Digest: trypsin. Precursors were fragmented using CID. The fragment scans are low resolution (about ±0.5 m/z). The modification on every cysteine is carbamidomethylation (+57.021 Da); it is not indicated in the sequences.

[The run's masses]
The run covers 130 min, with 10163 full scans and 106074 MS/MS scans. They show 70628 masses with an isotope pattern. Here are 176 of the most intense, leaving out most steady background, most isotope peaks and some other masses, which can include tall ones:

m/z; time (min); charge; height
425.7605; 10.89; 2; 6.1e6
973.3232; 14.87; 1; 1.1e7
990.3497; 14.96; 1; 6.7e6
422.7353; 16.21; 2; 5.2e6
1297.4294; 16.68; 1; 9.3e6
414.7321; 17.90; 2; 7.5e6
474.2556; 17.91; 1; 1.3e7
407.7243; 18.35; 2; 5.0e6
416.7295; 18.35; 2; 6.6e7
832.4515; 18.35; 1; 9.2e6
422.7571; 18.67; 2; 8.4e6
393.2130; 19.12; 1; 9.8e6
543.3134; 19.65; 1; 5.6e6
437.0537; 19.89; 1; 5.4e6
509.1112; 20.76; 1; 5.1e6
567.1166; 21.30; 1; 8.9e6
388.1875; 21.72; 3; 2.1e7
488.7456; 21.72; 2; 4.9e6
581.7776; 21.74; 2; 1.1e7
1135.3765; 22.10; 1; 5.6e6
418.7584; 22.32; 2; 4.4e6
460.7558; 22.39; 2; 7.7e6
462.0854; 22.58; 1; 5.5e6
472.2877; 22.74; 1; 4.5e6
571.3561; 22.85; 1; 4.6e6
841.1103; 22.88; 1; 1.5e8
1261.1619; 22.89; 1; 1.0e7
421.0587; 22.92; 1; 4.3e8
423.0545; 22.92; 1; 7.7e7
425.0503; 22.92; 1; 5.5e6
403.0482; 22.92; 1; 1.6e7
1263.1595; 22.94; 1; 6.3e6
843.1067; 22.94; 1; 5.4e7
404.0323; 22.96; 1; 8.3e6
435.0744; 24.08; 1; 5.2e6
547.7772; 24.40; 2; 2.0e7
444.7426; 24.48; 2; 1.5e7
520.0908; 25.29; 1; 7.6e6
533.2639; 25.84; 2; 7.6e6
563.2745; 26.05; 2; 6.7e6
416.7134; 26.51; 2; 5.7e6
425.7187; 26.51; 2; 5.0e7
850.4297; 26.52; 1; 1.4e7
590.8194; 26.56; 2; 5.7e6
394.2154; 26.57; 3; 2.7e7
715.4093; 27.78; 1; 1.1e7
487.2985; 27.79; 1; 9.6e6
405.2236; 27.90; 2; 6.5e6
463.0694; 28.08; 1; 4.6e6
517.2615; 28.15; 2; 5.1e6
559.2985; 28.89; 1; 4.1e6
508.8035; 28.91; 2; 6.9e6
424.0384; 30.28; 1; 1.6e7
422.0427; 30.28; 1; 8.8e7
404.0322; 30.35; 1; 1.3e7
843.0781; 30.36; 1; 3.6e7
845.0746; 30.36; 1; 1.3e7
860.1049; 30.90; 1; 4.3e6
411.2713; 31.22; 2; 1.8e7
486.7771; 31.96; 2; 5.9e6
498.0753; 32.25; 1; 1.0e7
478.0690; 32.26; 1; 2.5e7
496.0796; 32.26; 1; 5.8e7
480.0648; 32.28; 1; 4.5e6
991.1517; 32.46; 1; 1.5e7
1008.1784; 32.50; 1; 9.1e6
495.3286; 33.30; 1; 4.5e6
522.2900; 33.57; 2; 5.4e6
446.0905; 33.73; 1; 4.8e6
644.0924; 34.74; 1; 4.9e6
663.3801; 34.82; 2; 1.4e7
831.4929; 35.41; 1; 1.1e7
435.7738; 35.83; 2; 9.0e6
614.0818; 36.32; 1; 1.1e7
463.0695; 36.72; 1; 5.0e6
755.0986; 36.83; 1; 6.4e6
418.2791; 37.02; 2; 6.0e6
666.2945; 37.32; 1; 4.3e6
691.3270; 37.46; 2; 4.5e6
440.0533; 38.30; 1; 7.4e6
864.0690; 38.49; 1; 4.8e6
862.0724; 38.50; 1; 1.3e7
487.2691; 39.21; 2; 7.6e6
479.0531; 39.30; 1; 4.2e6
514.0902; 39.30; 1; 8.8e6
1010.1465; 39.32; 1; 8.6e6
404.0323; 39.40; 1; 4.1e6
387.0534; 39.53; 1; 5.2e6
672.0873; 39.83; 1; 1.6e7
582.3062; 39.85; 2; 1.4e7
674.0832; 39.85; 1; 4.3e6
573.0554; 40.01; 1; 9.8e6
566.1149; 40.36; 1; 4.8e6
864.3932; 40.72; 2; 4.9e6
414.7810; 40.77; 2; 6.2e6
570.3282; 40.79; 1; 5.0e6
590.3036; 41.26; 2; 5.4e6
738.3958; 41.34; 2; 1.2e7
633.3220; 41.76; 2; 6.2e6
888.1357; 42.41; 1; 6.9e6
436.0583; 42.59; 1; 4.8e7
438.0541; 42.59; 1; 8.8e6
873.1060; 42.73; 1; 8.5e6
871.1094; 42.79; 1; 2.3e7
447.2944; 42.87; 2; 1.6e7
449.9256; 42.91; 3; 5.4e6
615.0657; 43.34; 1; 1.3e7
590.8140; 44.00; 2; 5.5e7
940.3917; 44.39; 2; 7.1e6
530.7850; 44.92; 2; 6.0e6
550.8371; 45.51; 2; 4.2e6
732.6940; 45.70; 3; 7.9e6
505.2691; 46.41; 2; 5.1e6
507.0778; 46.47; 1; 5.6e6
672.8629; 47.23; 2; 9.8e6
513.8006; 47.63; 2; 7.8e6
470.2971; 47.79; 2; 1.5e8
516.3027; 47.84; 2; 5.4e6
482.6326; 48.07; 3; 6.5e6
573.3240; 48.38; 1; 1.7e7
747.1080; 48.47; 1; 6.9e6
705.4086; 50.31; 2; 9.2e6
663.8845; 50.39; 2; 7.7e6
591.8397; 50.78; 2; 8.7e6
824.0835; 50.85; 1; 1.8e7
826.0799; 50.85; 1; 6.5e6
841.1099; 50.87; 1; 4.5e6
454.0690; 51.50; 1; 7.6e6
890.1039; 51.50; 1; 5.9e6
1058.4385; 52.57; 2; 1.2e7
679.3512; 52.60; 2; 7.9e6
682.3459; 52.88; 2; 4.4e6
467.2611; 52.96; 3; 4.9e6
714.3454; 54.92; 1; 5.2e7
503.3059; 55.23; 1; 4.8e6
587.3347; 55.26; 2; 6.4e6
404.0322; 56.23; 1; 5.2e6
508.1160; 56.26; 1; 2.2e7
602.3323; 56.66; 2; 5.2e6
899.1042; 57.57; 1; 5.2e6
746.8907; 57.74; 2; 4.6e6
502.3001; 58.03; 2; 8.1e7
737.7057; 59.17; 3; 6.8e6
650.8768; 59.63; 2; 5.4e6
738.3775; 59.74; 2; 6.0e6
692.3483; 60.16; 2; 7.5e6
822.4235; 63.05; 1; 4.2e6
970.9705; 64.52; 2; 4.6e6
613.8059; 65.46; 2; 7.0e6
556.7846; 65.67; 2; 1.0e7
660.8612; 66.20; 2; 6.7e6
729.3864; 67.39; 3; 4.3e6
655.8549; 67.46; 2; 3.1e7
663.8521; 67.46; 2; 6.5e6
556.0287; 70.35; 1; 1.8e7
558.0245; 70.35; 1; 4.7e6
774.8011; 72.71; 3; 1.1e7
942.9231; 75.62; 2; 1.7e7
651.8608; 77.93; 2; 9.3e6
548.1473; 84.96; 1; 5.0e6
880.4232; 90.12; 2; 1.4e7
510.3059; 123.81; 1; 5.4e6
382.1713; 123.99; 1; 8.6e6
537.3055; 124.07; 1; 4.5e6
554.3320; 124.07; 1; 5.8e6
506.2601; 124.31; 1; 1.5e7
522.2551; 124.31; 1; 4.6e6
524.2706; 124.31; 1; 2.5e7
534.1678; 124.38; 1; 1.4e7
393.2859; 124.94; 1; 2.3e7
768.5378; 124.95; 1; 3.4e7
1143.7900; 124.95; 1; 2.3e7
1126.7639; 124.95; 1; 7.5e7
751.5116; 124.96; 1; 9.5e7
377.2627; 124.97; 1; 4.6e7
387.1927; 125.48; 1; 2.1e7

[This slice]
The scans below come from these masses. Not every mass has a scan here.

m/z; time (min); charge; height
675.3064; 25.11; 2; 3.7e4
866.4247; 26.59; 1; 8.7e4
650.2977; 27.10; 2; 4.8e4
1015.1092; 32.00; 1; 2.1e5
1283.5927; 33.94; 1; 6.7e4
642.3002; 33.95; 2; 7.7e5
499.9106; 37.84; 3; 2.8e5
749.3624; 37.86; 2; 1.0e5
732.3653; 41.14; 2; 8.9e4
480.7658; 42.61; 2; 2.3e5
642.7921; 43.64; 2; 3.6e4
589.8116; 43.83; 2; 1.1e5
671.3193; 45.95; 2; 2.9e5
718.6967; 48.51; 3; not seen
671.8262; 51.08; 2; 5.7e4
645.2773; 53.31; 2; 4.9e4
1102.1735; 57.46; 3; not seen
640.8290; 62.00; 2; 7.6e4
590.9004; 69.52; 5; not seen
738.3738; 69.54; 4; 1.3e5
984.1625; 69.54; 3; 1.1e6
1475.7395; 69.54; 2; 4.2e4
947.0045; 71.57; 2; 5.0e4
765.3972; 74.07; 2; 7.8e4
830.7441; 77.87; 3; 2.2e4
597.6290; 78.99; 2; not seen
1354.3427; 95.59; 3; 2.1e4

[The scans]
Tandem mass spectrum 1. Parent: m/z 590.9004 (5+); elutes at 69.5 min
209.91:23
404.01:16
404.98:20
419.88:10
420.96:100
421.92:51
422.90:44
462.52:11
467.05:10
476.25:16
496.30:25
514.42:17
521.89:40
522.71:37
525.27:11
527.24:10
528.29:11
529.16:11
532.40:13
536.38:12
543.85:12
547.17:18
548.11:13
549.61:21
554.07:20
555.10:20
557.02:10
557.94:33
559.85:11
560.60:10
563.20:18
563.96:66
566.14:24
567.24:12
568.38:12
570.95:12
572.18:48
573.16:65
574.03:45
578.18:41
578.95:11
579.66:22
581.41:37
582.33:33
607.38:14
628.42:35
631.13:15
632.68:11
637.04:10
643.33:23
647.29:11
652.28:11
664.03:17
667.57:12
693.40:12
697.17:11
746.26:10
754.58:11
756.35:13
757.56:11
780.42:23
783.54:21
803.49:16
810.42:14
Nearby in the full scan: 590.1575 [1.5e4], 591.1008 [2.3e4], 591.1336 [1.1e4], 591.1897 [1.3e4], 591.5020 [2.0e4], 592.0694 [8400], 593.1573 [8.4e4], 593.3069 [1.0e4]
Peak labels:
y4	476.25
y5	547.17
y8	746.26
y9	803.49
y12(2+)	521.89
y15(2+)	628.42
y19(2+)	783.54
b6	643.33
b7	756.35
Peptide: SVDDLILSVGSGGGGAPAAAAAAPAAGGAAAAEEK, highly likely

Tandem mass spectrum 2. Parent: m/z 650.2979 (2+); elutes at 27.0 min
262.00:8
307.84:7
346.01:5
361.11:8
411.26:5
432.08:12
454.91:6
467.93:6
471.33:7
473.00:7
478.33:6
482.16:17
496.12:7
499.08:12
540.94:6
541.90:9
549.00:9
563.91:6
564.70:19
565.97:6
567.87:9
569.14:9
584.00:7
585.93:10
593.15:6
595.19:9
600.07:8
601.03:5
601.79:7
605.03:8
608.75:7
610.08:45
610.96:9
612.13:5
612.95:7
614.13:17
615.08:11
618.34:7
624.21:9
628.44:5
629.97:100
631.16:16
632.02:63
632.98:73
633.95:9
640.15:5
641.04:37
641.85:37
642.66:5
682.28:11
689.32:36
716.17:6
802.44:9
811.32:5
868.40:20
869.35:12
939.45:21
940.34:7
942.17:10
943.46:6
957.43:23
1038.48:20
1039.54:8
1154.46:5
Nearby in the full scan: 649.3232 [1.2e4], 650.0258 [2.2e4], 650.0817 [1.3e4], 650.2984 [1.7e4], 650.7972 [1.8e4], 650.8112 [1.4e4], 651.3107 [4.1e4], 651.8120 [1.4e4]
Peak labels:
y4	496.12
y5	595.19
y6	682.28
y7	811.32
y8	868.40
y9	939.45
y10	1038.48
y11(2+)	593.15
b2	262.00
b3	361.11
b4	432.08
b6	618.34
b5-H2O	471.33
p-H2O(2+)	641.04
y8+i	869.35
y9+i	940.34
y10+i	1039.54
Peptide: NM[Oxidation]VAGESVYGEK, almost certain

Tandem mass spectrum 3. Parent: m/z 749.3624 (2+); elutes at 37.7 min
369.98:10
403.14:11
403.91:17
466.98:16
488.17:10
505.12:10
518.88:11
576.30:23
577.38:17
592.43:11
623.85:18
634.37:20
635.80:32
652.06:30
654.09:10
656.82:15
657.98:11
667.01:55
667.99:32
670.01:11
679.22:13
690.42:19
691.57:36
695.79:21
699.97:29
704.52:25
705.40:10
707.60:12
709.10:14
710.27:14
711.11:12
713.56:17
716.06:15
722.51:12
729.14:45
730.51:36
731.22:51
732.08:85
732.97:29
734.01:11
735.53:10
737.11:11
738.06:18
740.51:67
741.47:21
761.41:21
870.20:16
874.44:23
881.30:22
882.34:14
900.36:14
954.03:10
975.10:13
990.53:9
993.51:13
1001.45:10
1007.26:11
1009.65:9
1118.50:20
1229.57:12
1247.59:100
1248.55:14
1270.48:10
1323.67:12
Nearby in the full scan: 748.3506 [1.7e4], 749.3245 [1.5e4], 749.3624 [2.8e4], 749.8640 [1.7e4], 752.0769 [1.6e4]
Peak labels:
y4	488.17
y6	704.52
y7	761.41
y8	874.44
y10	1118.50
y11	1247.59
b8	881.30
b12	1323.67
y11-H2O	1229.57
p-H2O(2+)	740.51
y6+i	705.40
b8+i	882.34
y11+i	1248.55
Peptide: HIEEDLGSEEALR, almost certain

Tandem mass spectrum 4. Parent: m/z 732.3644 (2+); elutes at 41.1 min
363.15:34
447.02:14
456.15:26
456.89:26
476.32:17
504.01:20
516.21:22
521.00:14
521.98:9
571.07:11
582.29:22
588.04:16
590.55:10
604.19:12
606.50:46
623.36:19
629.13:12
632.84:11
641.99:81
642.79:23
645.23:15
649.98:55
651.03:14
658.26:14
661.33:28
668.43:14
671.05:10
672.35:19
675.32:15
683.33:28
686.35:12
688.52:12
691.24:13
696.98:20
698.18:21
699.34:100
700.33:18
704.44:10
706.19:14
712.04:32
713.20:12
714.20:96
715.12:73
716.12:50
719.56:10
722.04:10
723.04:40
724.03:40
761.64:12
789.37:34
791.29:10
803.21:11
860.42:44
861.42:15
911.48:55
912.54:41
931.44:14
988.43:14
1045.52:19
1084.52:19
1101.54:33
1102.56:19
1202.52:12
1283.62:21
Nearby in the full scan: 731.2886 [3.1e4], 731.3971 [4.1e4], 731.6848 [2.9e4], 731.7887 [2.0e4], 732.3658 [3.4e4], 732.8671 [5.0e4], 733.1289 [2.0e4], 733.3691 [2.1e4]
Peak labels:
y3	363.15
y4	476.32
y6	661.33
y7	789.37
y8	860.42
y9	931.44
y10	1045.52
y11(2+)	588.04
y12(2+)	623.36
y13(2+)	696.98
b6	604.19
b7	675.32
b8	803.21
b10	988.43
b11	1101.54
b12	1202.52
b5-NH3	516.21
b7-NH3	658.26
b11-NH3	1084.52
p-H2O(2+)	723.04
y8+i	861.42
b11+i	1102.56
Peptide: AFAENAAQNAITSR, almost certain

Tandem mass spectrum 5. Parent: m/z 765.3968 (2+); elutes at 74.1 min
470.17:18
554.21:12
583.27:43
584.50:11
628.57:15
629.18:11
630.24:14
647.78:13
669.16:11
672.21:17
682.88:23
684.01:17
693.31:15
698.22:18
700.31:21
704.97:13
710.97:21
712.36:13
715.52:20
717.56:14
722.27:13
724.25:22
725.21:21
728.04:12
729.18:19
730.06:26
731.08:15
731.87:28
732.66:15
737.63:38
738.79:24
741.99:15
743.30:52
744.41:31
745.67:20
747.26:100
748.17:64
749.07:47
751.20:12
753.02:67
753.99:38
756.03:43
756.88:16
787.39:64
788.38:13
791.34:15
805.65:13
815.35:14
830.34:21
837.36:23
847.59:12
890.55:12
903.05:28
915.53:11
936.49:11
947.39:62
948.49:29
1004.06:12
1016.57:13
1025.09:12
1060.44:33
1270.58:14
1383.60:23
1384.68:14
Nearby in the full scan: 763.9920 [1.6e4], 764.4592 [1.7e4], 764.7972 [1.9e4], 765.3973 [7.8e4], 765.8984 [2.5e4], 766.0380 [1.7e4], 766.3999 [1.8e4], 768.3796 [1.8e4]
Peak labels:
y6	700.31
y7	787.39
y8	947.39
y9	1060.44
b5	470.17
b6	583.27
b7	743.30
b8	830.34
b12	1270.58
b13	1383.60
p-H2O(2+)	756.03
b7+i	744.41
y7+i	788.38
y8+i	948.49
b13+i	1384.68
Peptide: GLIDALCSPDDLIK, highly likely

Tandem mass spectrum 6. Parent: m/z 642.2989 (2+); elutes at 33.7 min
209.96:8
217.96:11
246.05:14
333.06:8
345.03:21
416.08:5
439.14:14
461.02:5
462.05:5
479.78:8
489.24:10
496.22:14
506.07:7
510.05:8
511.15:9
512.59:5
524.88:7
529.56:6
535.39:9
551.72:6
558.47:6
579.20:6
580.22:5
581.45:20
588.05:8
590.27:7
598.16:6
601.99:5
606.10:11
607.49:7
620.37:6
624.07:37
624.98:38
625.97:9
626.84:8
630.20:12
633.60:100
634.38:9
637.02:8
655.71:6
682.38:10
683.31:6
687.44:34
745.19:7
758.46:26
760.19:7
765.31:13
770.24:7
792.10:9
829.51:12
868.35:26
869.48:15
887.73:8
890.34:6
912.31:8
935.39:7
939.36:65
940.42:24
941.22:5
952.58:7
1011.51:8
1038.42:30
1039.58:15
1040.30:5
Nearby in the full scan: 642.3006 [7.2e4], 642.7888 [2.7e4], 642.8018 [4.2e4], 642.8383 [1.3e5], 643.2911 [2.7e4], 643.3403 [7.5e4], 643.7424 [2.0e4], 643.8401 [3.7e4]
Compared with scan 2, the neutral mass is about 16.00 Da lighter. Shared peaks include that scan's y4, y6, y8, y9 and y10. Shifted by that mass: that scan's b2 to 246.05, b3 to 345.03, b4 to 416.08.
Peak labels:
y3	333.06
y4	496.22
y6	682.38
y8	868.35
y9	939.36
y10	1038.42
b2	246.05
b3	345.03
b4	416.08
b8-H2O	770.24
a2	217.96
p-H2O(2+)	633.60
y6+i	683.31
y8+i	869.48
y9+i	940.42
y10+i	1039.58
Peptide: NMVAGESVYGEK, almost certain

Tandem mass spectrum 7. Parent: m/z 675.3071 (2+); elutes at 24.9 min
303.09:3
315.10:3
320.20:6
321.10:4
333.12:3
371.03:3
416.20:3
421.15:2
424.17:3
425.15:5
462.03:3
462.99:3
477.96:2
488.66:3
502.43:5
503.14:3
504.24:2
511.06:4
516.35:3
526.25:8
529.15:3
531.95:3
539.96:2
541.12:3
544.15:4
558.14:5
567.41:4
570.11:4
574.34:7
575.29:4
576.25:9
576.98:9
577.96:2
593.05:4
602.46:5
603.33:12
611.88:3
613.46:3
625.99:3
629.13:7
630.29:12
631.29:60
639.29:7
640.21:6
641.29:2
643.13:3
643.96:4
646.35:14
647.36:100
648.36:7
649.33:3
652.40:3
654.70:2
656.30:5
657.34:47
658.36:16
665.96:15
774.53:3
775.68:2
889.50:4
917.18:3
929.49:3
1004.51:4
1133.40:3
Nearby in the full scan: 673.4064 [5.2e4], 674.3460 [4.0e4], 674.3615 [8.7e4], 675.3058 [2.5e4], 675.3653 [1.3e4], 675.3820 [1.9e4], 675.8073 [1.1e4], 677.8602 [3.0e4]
Peak labels:
y3	315.10
y4	416.20
y6	574.34
y8	774.53
y9	889.50
y10	1004.51
b5	576.25
b5-H2O	558.14
b6-H2O	657.34
p-H2O(2+)	665.96
b6-H2O+i	658.36
Peptide: TDEDDVTASTPAK, almost certain

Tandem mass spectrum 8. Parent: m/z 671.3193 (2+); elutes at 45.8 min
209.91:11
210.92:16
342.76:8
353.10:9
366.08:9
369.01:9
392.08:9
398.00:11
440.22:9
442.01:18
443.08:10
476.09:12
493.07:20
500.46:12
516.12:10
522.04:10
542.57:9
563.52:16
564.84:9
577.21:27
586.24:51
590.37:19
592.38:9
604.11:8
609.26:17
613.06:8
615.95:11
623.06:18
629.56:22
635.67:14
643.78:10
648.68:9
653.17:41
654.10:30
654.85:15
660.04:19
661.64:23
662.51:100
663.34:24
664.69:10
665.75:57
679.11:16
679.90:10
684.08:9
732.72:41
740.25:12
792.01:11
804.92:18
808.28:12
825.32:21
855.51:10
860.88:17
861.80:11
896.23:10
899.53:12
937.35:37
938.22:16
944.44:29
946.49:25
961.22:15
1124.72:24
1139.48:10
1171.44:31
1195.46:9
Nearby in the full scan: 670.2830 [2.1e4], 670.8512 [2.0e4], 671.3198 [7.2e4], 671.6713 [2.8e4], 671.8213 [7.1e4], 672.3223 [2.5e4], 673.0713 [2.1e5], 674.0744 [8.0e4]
Peak labels:
y4	493.07
y6	679.11
y7	808.28
y8	937.35
y10	1171.44
y10(2+)	586.24
b11	1195.46
y4-NH3	476.09
b5-H2O	516.12
p-H2O(2+)	662.51
y8+i	938.22
Peptide: AVSFEEGEQFAK, almost certain

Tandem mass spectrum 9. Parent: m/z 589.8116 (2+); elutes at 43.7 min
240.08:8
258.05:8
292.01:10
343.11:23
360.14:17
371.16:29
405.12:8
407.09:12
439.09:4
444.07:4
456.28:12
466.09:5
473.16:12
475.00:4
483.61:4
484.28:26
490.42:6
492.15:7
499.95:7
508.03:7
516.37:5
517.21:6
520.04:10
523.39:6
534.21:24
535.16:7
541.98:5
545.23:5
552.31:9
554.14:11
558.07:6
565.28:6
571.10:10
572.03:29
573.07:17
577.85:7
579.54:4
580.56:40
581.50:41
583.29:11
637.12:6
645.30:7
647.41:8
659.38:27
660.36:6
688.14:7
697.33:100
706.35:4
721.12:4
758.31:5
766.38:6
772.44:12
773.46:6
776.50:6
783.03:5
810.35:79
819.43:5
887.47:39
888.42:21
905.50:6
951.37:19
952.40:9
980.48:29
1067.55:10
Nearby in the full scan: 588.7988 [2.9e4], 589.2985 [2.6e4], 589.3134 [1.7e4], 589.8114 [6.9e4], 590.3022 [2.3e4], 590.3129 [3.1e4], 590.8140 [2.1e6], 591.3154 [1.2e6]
Peak labels:
y3	360.14
y4	473.16
y6	659.38
y7	772.44
y8	887.47
b2	292.01
b3	407.09
b4	520.04
b6	706.35
b7	819.43
y3-NH3	343.11
y4-NH3	456.28
a4	492.15
p-H2O(2+)	580.56
y6+i	660.36
y7+i	773.46
y8+i	888.42
Peptide: YQDISVLGQR, almost certain

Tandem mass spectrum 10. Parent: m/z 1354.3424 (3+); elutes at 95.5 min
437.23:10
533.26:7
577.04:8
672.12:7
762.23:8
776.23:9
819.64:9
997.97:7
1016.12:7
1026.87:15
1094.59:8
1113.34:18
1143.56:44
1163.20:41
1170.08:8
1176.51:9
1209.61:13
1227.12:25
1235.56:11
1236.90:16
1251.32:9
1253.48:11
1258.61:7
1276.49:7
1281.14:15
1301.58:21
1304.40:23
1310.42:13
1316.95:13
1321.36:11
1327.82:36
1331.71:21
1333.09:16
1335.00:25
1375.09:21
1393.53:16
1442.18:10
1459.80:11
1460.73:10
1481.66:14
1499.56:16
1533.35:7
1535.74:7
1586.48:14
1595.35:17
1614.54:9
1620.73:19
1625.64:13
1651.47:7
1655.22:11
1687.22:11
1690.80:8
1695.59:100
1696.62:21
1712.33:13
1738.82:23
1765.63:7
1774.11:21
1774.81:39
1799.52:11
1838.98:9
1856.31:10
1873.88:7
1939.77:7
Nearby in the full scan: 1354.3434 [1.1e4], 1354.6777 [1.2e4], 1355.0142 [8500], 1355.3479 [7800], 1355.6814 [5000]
Peak labels:
y5	533.26
y11	1143.56
y22(2+)	1094.59
y29(2+)	1481.66
y32(2+)	1651.47
y34(2+)	1738.82
y35(2+)	1774.11
y37(2+)	1873.88
b7	672.12
b9(2+)	437.23
b26(2+)	1310.42
b32(2+)	1620.73
b34-H2O(2+)	1690.80
b26-NH3(2+) or b26-H2O(2+)	1301.58
Peptide: AELAEASSNPETFLLDALHSSGYSGALANPLIASEASISR isolated at M+1, more likely than not; AELAEASSNPETFLLDALHSSGYSGALAN[Deamidated]PLIASEASISR, less likely
A deamidated peptide is hard to tell from a heavier isotope of the unmodified one.

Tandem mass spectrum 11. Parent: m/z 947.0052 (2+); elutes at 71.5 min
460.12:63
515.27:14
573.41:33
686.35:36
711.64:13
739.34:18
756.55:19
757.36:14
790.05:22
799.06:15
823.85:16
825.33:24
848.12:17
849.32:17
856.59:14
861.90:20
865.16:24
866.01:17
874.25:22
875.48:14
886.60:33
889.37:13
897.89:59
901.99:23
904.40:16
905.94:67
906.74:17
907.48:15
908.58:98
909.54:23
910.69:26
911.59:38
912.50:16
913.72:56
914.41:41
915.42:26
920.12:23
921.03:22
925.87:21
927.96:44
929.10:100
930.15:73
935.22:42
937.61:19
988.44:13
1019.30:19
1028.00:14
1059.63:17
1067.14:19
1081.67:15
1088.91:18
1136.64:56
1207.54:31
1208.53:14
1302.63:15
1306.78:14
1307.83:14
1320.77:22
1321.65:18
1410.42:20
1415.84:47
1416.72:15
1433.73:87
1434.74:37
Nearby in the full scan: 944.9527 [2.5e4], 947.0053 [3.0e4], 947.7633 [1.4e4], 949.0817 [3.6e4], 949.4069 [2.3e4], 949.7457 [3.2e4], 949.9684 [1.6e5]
Peak labels:
y4	460.12
y5	573.41
y10	1136.64
y11	1207.54
y12	1306.78
y16(2+)	848.12
y17(2+)	897.89
b8	757.36
b13	1320.77
b14	1433.73
b8-H2O	739.34
b13-H2O	1302.63
y6 or b7	686.35
y11+i	1208.53
y12+i	1307.83
b13+i	1321.65
b14+i	1434.74
Peptide: VVMLGSVAGEYTLLPESK, highly likely

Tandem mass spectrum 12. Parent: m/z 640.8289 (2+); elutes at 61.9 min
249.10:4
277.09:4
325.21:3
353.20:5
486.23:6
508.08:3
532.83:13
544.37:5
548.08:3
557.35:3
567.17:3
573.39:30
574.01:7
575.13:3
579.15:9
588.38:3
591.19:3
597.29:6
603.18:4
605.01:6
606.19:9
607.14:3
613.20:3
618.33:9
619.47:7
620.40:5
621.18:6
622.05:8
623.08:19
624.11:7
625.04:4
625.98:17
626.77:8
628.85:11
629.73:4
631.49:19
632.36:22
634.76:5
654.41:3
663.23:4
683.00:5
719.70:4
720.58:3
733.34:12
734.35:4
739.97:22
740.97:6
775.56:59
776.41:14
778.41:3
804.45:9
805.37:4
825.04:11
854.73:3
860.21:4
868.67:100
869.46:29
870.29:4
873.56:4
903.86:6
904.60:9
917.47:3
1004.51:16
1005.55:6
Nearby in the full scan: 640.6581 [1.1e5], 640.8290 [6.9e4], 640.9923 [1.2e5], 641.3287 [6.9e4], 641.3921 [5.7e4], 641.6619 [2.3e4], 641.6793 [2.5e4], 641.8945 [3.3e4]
Peak labels:
y5	618.33
y6	733.34
y7	804.45
y8	917.47
y9	1004.51
b2	277.09
b6	663.23
b8	873.56
a2	249.10
y6+i	734.35
y7+i	805.37
y9+i	1005.55
Peptide: FESLADPLFNK, highly likely

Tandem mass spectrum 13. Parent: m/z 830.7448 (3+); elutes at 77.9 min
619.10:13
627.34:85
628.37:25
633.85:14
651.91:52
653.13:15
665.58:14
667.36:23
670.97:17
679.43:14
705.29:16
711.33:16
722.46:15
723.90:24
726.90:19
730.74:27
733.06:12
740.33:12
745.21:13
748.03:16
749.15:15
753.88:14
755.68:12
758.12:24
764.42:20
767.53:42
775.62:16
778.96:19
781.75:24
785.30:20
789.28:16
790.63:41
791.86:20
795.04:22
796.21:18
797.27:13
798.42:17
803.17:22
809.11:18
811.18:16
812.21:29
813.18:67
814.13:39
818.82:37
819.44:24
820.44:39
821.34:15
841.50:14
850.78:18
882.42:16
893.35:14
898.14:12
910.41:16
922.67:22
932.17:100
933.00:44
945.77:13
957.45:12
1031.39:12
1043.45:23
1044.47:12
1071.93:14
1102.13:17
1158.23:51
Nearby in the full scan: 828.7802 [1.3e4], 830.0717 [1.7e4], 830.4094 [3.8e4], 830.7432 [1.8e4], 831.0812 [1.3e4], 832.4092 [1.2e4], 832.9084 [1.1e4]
Peak labels:
y5	627.34
y7	841.50
y9	1043.45
y13(2+)	798.42
b11(2+)	667.36
b12(2+)	723.90
b13(2+)	767.53
b15(2+)	882.42
b16(2+)	932.17
b20(2+)	1158.23
y5+i	628.37
y9+i	1044.47
Peptide: EESGHIIQEYFLSDDVPELIR isolated at M+1, almost certain

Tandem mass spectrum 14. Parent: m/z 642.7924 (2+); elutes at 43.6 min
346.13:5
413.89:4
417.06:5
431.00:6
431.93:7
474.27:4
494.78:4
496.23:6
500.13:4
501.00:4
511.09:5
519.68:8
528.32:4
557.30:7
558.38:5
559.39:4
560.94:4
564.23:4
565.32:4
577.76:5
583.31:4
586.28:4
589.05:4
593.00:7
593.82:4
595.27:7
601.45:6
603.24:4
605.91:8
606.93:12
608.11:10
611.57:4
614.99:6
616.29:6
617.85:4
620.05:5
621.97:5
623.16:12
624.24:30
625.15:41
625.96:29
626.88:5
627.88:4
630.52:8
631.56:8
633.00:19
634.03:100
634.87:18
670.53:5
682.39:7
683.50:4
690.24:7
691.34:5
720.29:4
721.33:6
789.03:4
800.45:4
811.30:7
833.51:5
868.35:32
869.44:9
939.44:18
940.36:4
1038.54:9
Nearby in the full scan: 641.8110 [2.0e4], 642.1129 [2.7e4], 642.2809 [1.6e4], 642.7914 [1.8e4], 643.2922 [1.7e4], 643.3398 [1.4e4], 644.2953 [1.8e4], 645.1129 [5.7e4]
Against scan 6, this peptide measures about 0.99 Da heavier. The peaks in common include that scan's y4, y6, y8, y9 and y10.
Peak labels:
y4	496.23
y5	595.27
y6	682.39
y7	811.30
y8	868.35
y9	939.44
y10	1038.54
y10(2+)	519.68
b3	346.13
b4	417.06
b5	474.27
b6	603.24
b7	690.24
b6-NH3	586.28
p-H2O(2+)	634.03
y6+i	683.50
y8+i	869.44
y9+i	940.36
Peptide: N[Deamidated]MVAGESVYGEK, almost certain

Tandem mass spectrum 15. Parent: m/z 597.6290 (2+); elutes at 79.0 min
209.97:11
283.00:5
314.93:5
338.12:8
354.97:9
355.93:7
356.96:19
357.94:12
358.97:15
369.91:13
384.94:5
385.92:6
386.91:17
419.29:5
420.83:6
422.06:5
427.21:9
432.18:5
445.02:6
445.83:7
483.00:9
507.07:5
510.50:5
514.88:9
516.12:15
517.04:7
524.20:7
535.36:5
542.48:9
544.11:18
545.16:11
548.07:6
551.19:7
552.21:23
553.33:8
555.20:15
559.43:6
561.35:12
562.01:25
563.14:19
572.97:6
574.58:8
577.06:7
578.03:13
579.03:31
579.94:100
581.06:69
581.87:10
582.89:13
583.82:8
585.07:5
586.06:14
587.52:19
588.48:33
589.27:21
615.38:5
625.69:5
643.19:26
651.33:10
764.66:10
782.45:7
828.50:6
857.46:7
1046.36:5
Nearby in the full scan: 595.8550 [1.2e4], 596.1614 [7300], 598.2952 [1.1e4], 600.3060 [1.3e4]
Peak labels: no assignments
Peptide: unassigned

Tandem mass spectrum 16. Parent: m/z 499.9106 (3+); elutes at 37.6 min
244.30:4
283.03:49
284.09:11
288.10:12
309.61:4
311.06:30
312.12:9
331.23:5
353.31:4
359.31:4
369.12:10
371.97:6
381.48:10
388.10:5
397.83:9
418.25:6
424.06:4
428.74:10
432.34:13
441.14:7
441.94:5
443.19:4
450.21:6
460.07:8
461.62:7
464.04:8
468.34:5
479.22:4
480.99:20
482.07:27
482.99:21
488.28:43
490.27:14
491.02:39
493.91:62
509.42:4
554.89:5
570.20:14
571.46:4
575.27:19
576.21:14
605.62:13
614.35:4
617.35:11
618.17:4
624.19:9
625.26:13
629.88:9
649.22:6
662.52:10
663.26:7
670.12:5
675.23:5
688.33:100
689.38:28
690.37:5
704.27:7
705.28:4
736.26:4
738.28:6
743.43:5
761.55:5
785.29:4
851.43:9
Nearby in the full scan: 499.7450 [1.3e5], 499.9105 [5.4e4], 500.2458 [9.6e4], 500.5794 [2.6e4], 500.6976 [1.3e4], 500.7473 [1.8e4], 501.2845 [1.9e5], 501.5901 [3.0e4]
Peak labels:
y2	288.10
y3	359.31
y4	488.28
y5	617.35
y6	704.27
y7(2+)	381.48
b4	509.42
b6(2+)	369.12
b7(2+)	397.83
b10(2+)	570.20
b11(2+)	605.62
b12(2+)	662.52
b8-H2O(2+)	432.34
b5 or y11(2+)	624.19
p-H2O(3+)	493.91
y5+i	618.17
Peptide: HIEEDLGSEEALR, almost certain

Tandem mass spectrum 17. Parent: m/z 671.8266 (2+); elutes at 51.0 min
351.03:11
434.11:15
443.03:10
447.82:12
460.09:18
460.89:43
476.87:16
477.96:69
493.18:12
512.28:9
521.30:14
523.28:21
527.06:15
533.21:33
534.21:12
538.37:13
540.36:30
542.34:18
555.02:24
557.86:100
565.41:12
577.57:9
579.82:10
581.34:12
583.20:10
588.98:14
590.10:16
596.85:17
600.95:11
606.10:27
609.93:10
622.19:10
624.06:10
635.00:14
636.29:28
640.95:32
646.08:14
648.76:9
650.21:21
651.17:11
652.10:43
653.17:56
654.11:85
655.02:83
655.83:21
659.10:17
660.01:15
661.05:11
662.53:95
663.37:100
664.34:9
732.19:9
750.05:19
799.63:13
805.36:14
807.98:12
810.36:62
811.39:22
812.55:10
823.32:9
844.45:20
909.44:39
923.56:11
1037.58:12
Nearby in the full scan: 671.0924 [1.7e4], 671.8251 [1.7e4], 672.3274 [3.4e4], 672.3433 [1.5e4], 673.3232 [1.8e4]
Peak labels:
y7	810.36
y8	909.44
y10	1037.58
y12(2+)	636.29
b5	434.11
b6	533.21
p-H2O(2+)	662.53
b6+i	534.21
y7+i	811.39
Peptide: AYAGAVFGDACLK, almost certain

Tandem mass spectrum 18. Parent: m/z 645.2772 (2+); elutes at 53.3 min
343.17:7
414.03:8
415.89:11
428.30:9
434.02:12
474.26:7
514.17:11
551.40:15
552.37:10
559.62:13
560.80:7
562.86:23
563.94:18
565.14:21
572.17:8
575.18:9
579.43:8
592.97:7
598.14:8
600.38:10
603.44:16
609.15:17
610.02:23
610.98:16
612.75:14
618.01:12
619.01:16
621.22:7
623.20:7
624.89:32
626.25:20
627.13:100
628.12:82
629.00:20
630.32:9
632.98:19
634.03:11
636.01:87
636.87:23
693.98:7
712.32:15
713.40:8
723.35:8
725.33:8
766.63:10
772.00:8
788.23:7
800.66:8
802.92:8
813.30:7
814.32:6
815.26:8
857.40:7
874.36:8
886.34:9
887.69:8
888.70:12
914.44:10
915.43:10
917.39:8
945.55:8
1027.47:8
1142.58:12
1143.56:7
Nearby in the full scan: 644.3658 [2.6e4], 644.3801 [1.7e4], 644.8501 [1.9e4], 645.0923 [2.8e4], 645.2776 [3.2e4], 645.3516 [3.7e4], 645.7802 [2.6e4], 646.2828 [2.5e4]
Peak labels:
y5	565.14
y6	712.32
y7	813.30
b6	725.33
p-H2O(2+)	636.01
y6+i	713.40
Peptide: MDTETFGDFAR, about even

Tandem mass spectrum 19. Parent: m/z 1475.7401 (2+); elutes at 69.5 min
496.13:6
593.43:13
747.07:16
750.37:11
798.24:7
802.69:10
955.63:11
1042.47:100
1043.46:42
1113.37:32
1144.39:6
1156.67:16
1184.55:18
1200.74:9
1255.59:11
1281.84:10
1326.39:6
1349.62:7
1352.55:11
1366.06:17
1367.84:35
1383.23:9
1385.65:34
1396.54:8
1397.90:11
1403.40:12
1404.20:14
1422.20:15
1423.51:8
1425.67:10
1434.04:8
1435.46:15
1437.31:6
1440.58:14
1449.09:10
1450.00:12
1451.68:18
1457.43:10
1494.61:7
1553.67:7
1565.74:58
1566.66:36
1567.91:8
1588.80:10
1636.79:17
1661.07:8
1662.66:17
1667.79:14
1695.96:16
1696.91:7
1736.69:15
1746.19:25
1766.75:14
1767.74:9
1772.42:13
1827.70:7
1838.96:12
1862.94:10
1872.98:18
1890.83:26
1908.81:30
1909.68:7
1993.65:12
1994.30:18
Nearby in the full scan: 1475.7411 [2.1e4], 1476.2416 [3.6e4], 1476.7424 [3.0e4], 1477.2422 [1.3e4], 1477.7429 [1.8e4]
Peak labels:
y12	1042.47
y13	1113.37
y14	1184.55
y15	1255.59
y19	1565.74
y20	1636.79
b13	1200.74
b16	1385.65
b18	1553.67
b20	1695.96
b21	1766.75
b23	1908.81
y18-NH3	1451.68
b23-H2O	1890.83
a20	1667.79
y12+i	1043.46
y19+i	1566.66
b20+i	1696.91
b21+i	1767.74
b23+i	1909.68
Peptide: SVDDLILSVGSGGGGAPAAAAAAPAAGGAAAAEEK, highly likely

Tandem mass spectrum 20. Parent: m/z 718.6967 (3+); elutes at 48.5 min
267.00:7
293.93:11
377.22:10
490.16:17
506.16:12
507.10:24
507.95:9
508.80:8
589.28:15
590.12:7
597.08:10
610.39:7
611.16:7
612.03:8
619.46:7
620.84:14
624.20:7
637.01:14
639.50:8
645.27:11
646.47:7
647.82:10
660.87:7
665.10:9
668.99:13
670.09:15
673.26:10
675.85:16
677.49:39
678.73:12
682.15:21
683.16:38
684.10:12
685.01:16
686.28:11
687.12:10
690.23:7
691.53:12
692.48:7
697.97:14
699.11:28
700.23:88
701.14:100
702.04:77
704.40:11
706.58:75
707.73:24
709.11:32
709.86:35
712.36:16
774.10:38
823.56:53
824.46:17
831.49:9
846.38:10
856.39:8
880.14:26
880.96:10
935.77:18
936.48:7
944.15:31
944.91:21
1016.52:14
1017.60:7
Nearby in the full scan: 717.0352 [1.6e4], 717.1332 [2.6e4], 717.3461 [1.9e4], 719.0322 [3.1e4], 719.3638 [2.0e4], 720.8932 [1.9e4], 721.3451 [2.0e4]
Peak labels:
y3	377.22
y4	506.16
y9	1016.52
y11(2+)	645.27
y12(2+)	709.86
y13(2+)	774.10
y14(2+)	823.56
y16(2+)	944.15
b2	267.00
b4-H2O	490.16
b7-H2O	846.38
b5-H2O or y10(2+)	589.28
y15(2+) or b15-H2O(2+)	880.14
y9+i	1017.60
Peptide: EHQIVEQLCPGLKDEVMK isolated at M+1, almost certain

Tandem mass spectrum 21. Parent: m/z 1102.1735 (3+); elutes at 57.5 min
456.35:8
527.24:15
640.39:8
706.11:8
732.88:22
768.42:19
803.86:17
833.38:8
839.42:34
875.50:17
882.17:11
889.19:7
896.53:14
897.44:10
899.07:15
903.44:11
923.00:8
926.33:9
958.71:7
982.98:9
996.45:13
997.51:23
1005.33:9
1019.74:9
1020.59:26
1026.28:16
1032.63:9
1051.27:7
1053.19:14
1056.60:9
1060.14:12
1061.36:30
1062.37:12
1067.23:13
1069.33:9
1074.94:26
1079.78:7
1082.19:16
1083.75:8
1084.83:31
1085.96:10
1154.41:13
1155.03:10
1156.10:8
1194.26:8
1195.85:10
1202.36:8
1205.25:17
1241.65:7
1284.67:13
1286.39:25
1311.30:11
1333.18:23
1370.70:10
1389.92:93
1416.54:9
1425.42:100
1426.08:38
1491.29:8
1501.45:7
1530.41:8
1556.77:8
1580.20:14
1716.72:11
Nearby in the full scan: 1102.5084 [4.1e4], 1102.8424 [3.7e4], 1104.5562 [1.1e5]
Peak labels:
y4	456.35
y5	527.24
y6	640.39
y7	768.42
y8	839.42
y9	896.53
y10	997.51
y12	1241.65
y13	1370.70
y15	1556.77
y29(3+)	1026.28
b12(2+)	732.88
b17(2+)	903.44
b19(2+)	1032.63
b21(2+)	1154.41
b22(2+)	1205.25
b25(2+)	1333.18
b25(3+)	889.19
b27(2+)	1425.42
b28(3+)	982.98
b30(2+)	1580.20
b18-H2O(2+)	958.71
b22-H2O(2+)	1195.85
b14(2+) or b22(3+)	803.86
b26(2+) or y26(2+)	1389.92
b27-NH3(2+) or b27-H2O(2+)	1416.54
b29(2+) or y29-NH3(2+)	1530.41
y9+i	897.44
Peptide: [Acetyl]-ADPAEHREEEEEAAAAGEEEDTGAQIAPIVK, almost certain

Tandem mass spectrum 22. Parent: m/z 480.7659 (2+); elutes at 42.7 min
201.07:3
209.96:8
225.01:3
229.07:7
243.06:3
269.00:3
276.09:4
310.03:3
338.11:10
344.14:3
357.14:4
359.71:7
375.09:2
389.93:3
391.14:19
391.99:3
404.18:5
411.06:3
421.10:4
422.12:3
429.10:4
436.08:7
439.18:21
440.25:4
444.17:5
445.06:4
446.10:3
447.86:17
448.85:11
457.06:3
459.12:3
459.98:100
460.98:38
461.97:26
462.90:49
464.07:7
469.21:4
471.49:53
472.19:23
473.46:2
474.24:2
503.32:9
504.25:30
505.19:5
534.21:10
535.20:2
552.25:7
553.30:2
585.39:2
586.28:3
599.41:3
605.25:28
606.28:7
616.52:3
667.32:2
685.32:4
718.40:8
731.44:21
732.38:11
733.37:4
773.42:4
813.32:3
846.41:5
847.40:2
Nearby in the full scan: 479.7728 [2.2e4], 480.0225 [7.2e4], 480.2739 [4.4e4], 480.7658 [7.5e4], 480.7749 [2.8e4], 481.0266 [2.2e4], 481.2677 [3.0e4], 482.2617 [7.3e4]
Peak labels:
y2	276.09
y3	391.14
y4	504.25
y5	605.25
y6	718.40
b2	243.06
b6	685.32
b2-H2O	225.01
b3-H2O	338.11
b4-H2O	439.18
b5-H2O	552.25
b6-H2O	667.32
p-H2O(2+)	471.49
y3+i	391.99
b4-H2O+i	440.25
y4+i	505.19
b5-H2O+i	553.30
y5+i	606.28
Peptide: ELLTLDEK, highly likely

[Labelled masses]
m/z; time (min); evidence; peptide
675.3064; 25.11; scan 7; TDEDDVTASTPAK
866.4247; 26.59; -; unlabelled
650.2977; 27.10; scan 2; NM[Oxidation]VAGESVYGEK
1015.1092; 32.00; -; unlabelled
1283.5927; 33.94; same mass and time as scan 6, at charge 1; NMVAGESVYGEK
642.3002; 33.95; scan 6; NMVAGESVYGEK
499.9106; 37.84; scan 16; HIEEDLGSEEALR
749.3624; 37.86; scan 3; HIEEDLGSEEALR
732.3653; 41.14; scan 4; AFAENAAQNAITSR
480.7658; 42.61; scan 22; ELLTLDEK
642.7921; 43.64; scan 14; N[Deamidated]MVAGESVYGEK
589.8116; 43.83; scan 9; YQDISVLGQR
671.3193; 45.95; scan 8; AVSFEEGEQFAK
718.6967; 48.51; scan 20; EHQIVEQLCPGLKDEVMK isolated at M+1
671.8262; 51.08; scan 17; AYAGAVFGDACLK
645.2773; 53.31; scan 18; MDTETFGDFAR (uncertain)
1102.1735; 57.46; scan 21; [Acetyl]-ADPAEHREEEEEAAAAGEEEDTGAQIAPIVK
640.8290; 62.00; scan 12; FESLADPLFNK
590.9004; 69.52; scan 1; SVDDLILSVGSGGGGAPAAAAAAPAAGGAAAAEEK
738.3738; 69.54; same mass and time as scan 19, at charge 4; SVDDLILSVGSGGGGAPAAAAAAPAAGGAAAAEEK
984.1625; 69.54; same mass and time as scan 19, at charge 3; SVDDLILSVGSGGGGAPAAAAAAPAAGGAAAAEEK
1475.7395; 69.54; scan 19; SVDDLILSVGSGGGGAPAAAAAAPAAGGAAAAEEK
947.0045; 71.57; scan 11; VVMLGSVAGEYTLLPESK
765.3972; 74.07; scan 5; GLIDALCSPDDLIK
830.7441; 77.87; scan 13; EESGHIIQEYFLSDDVPELIR isolated at M+1
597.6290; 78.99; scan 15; unlabelled
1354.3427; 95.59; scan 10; AELAEASSNPETFLLDALHSSGYSGALANPLIASEASISR isolated at M+1 (uncertain)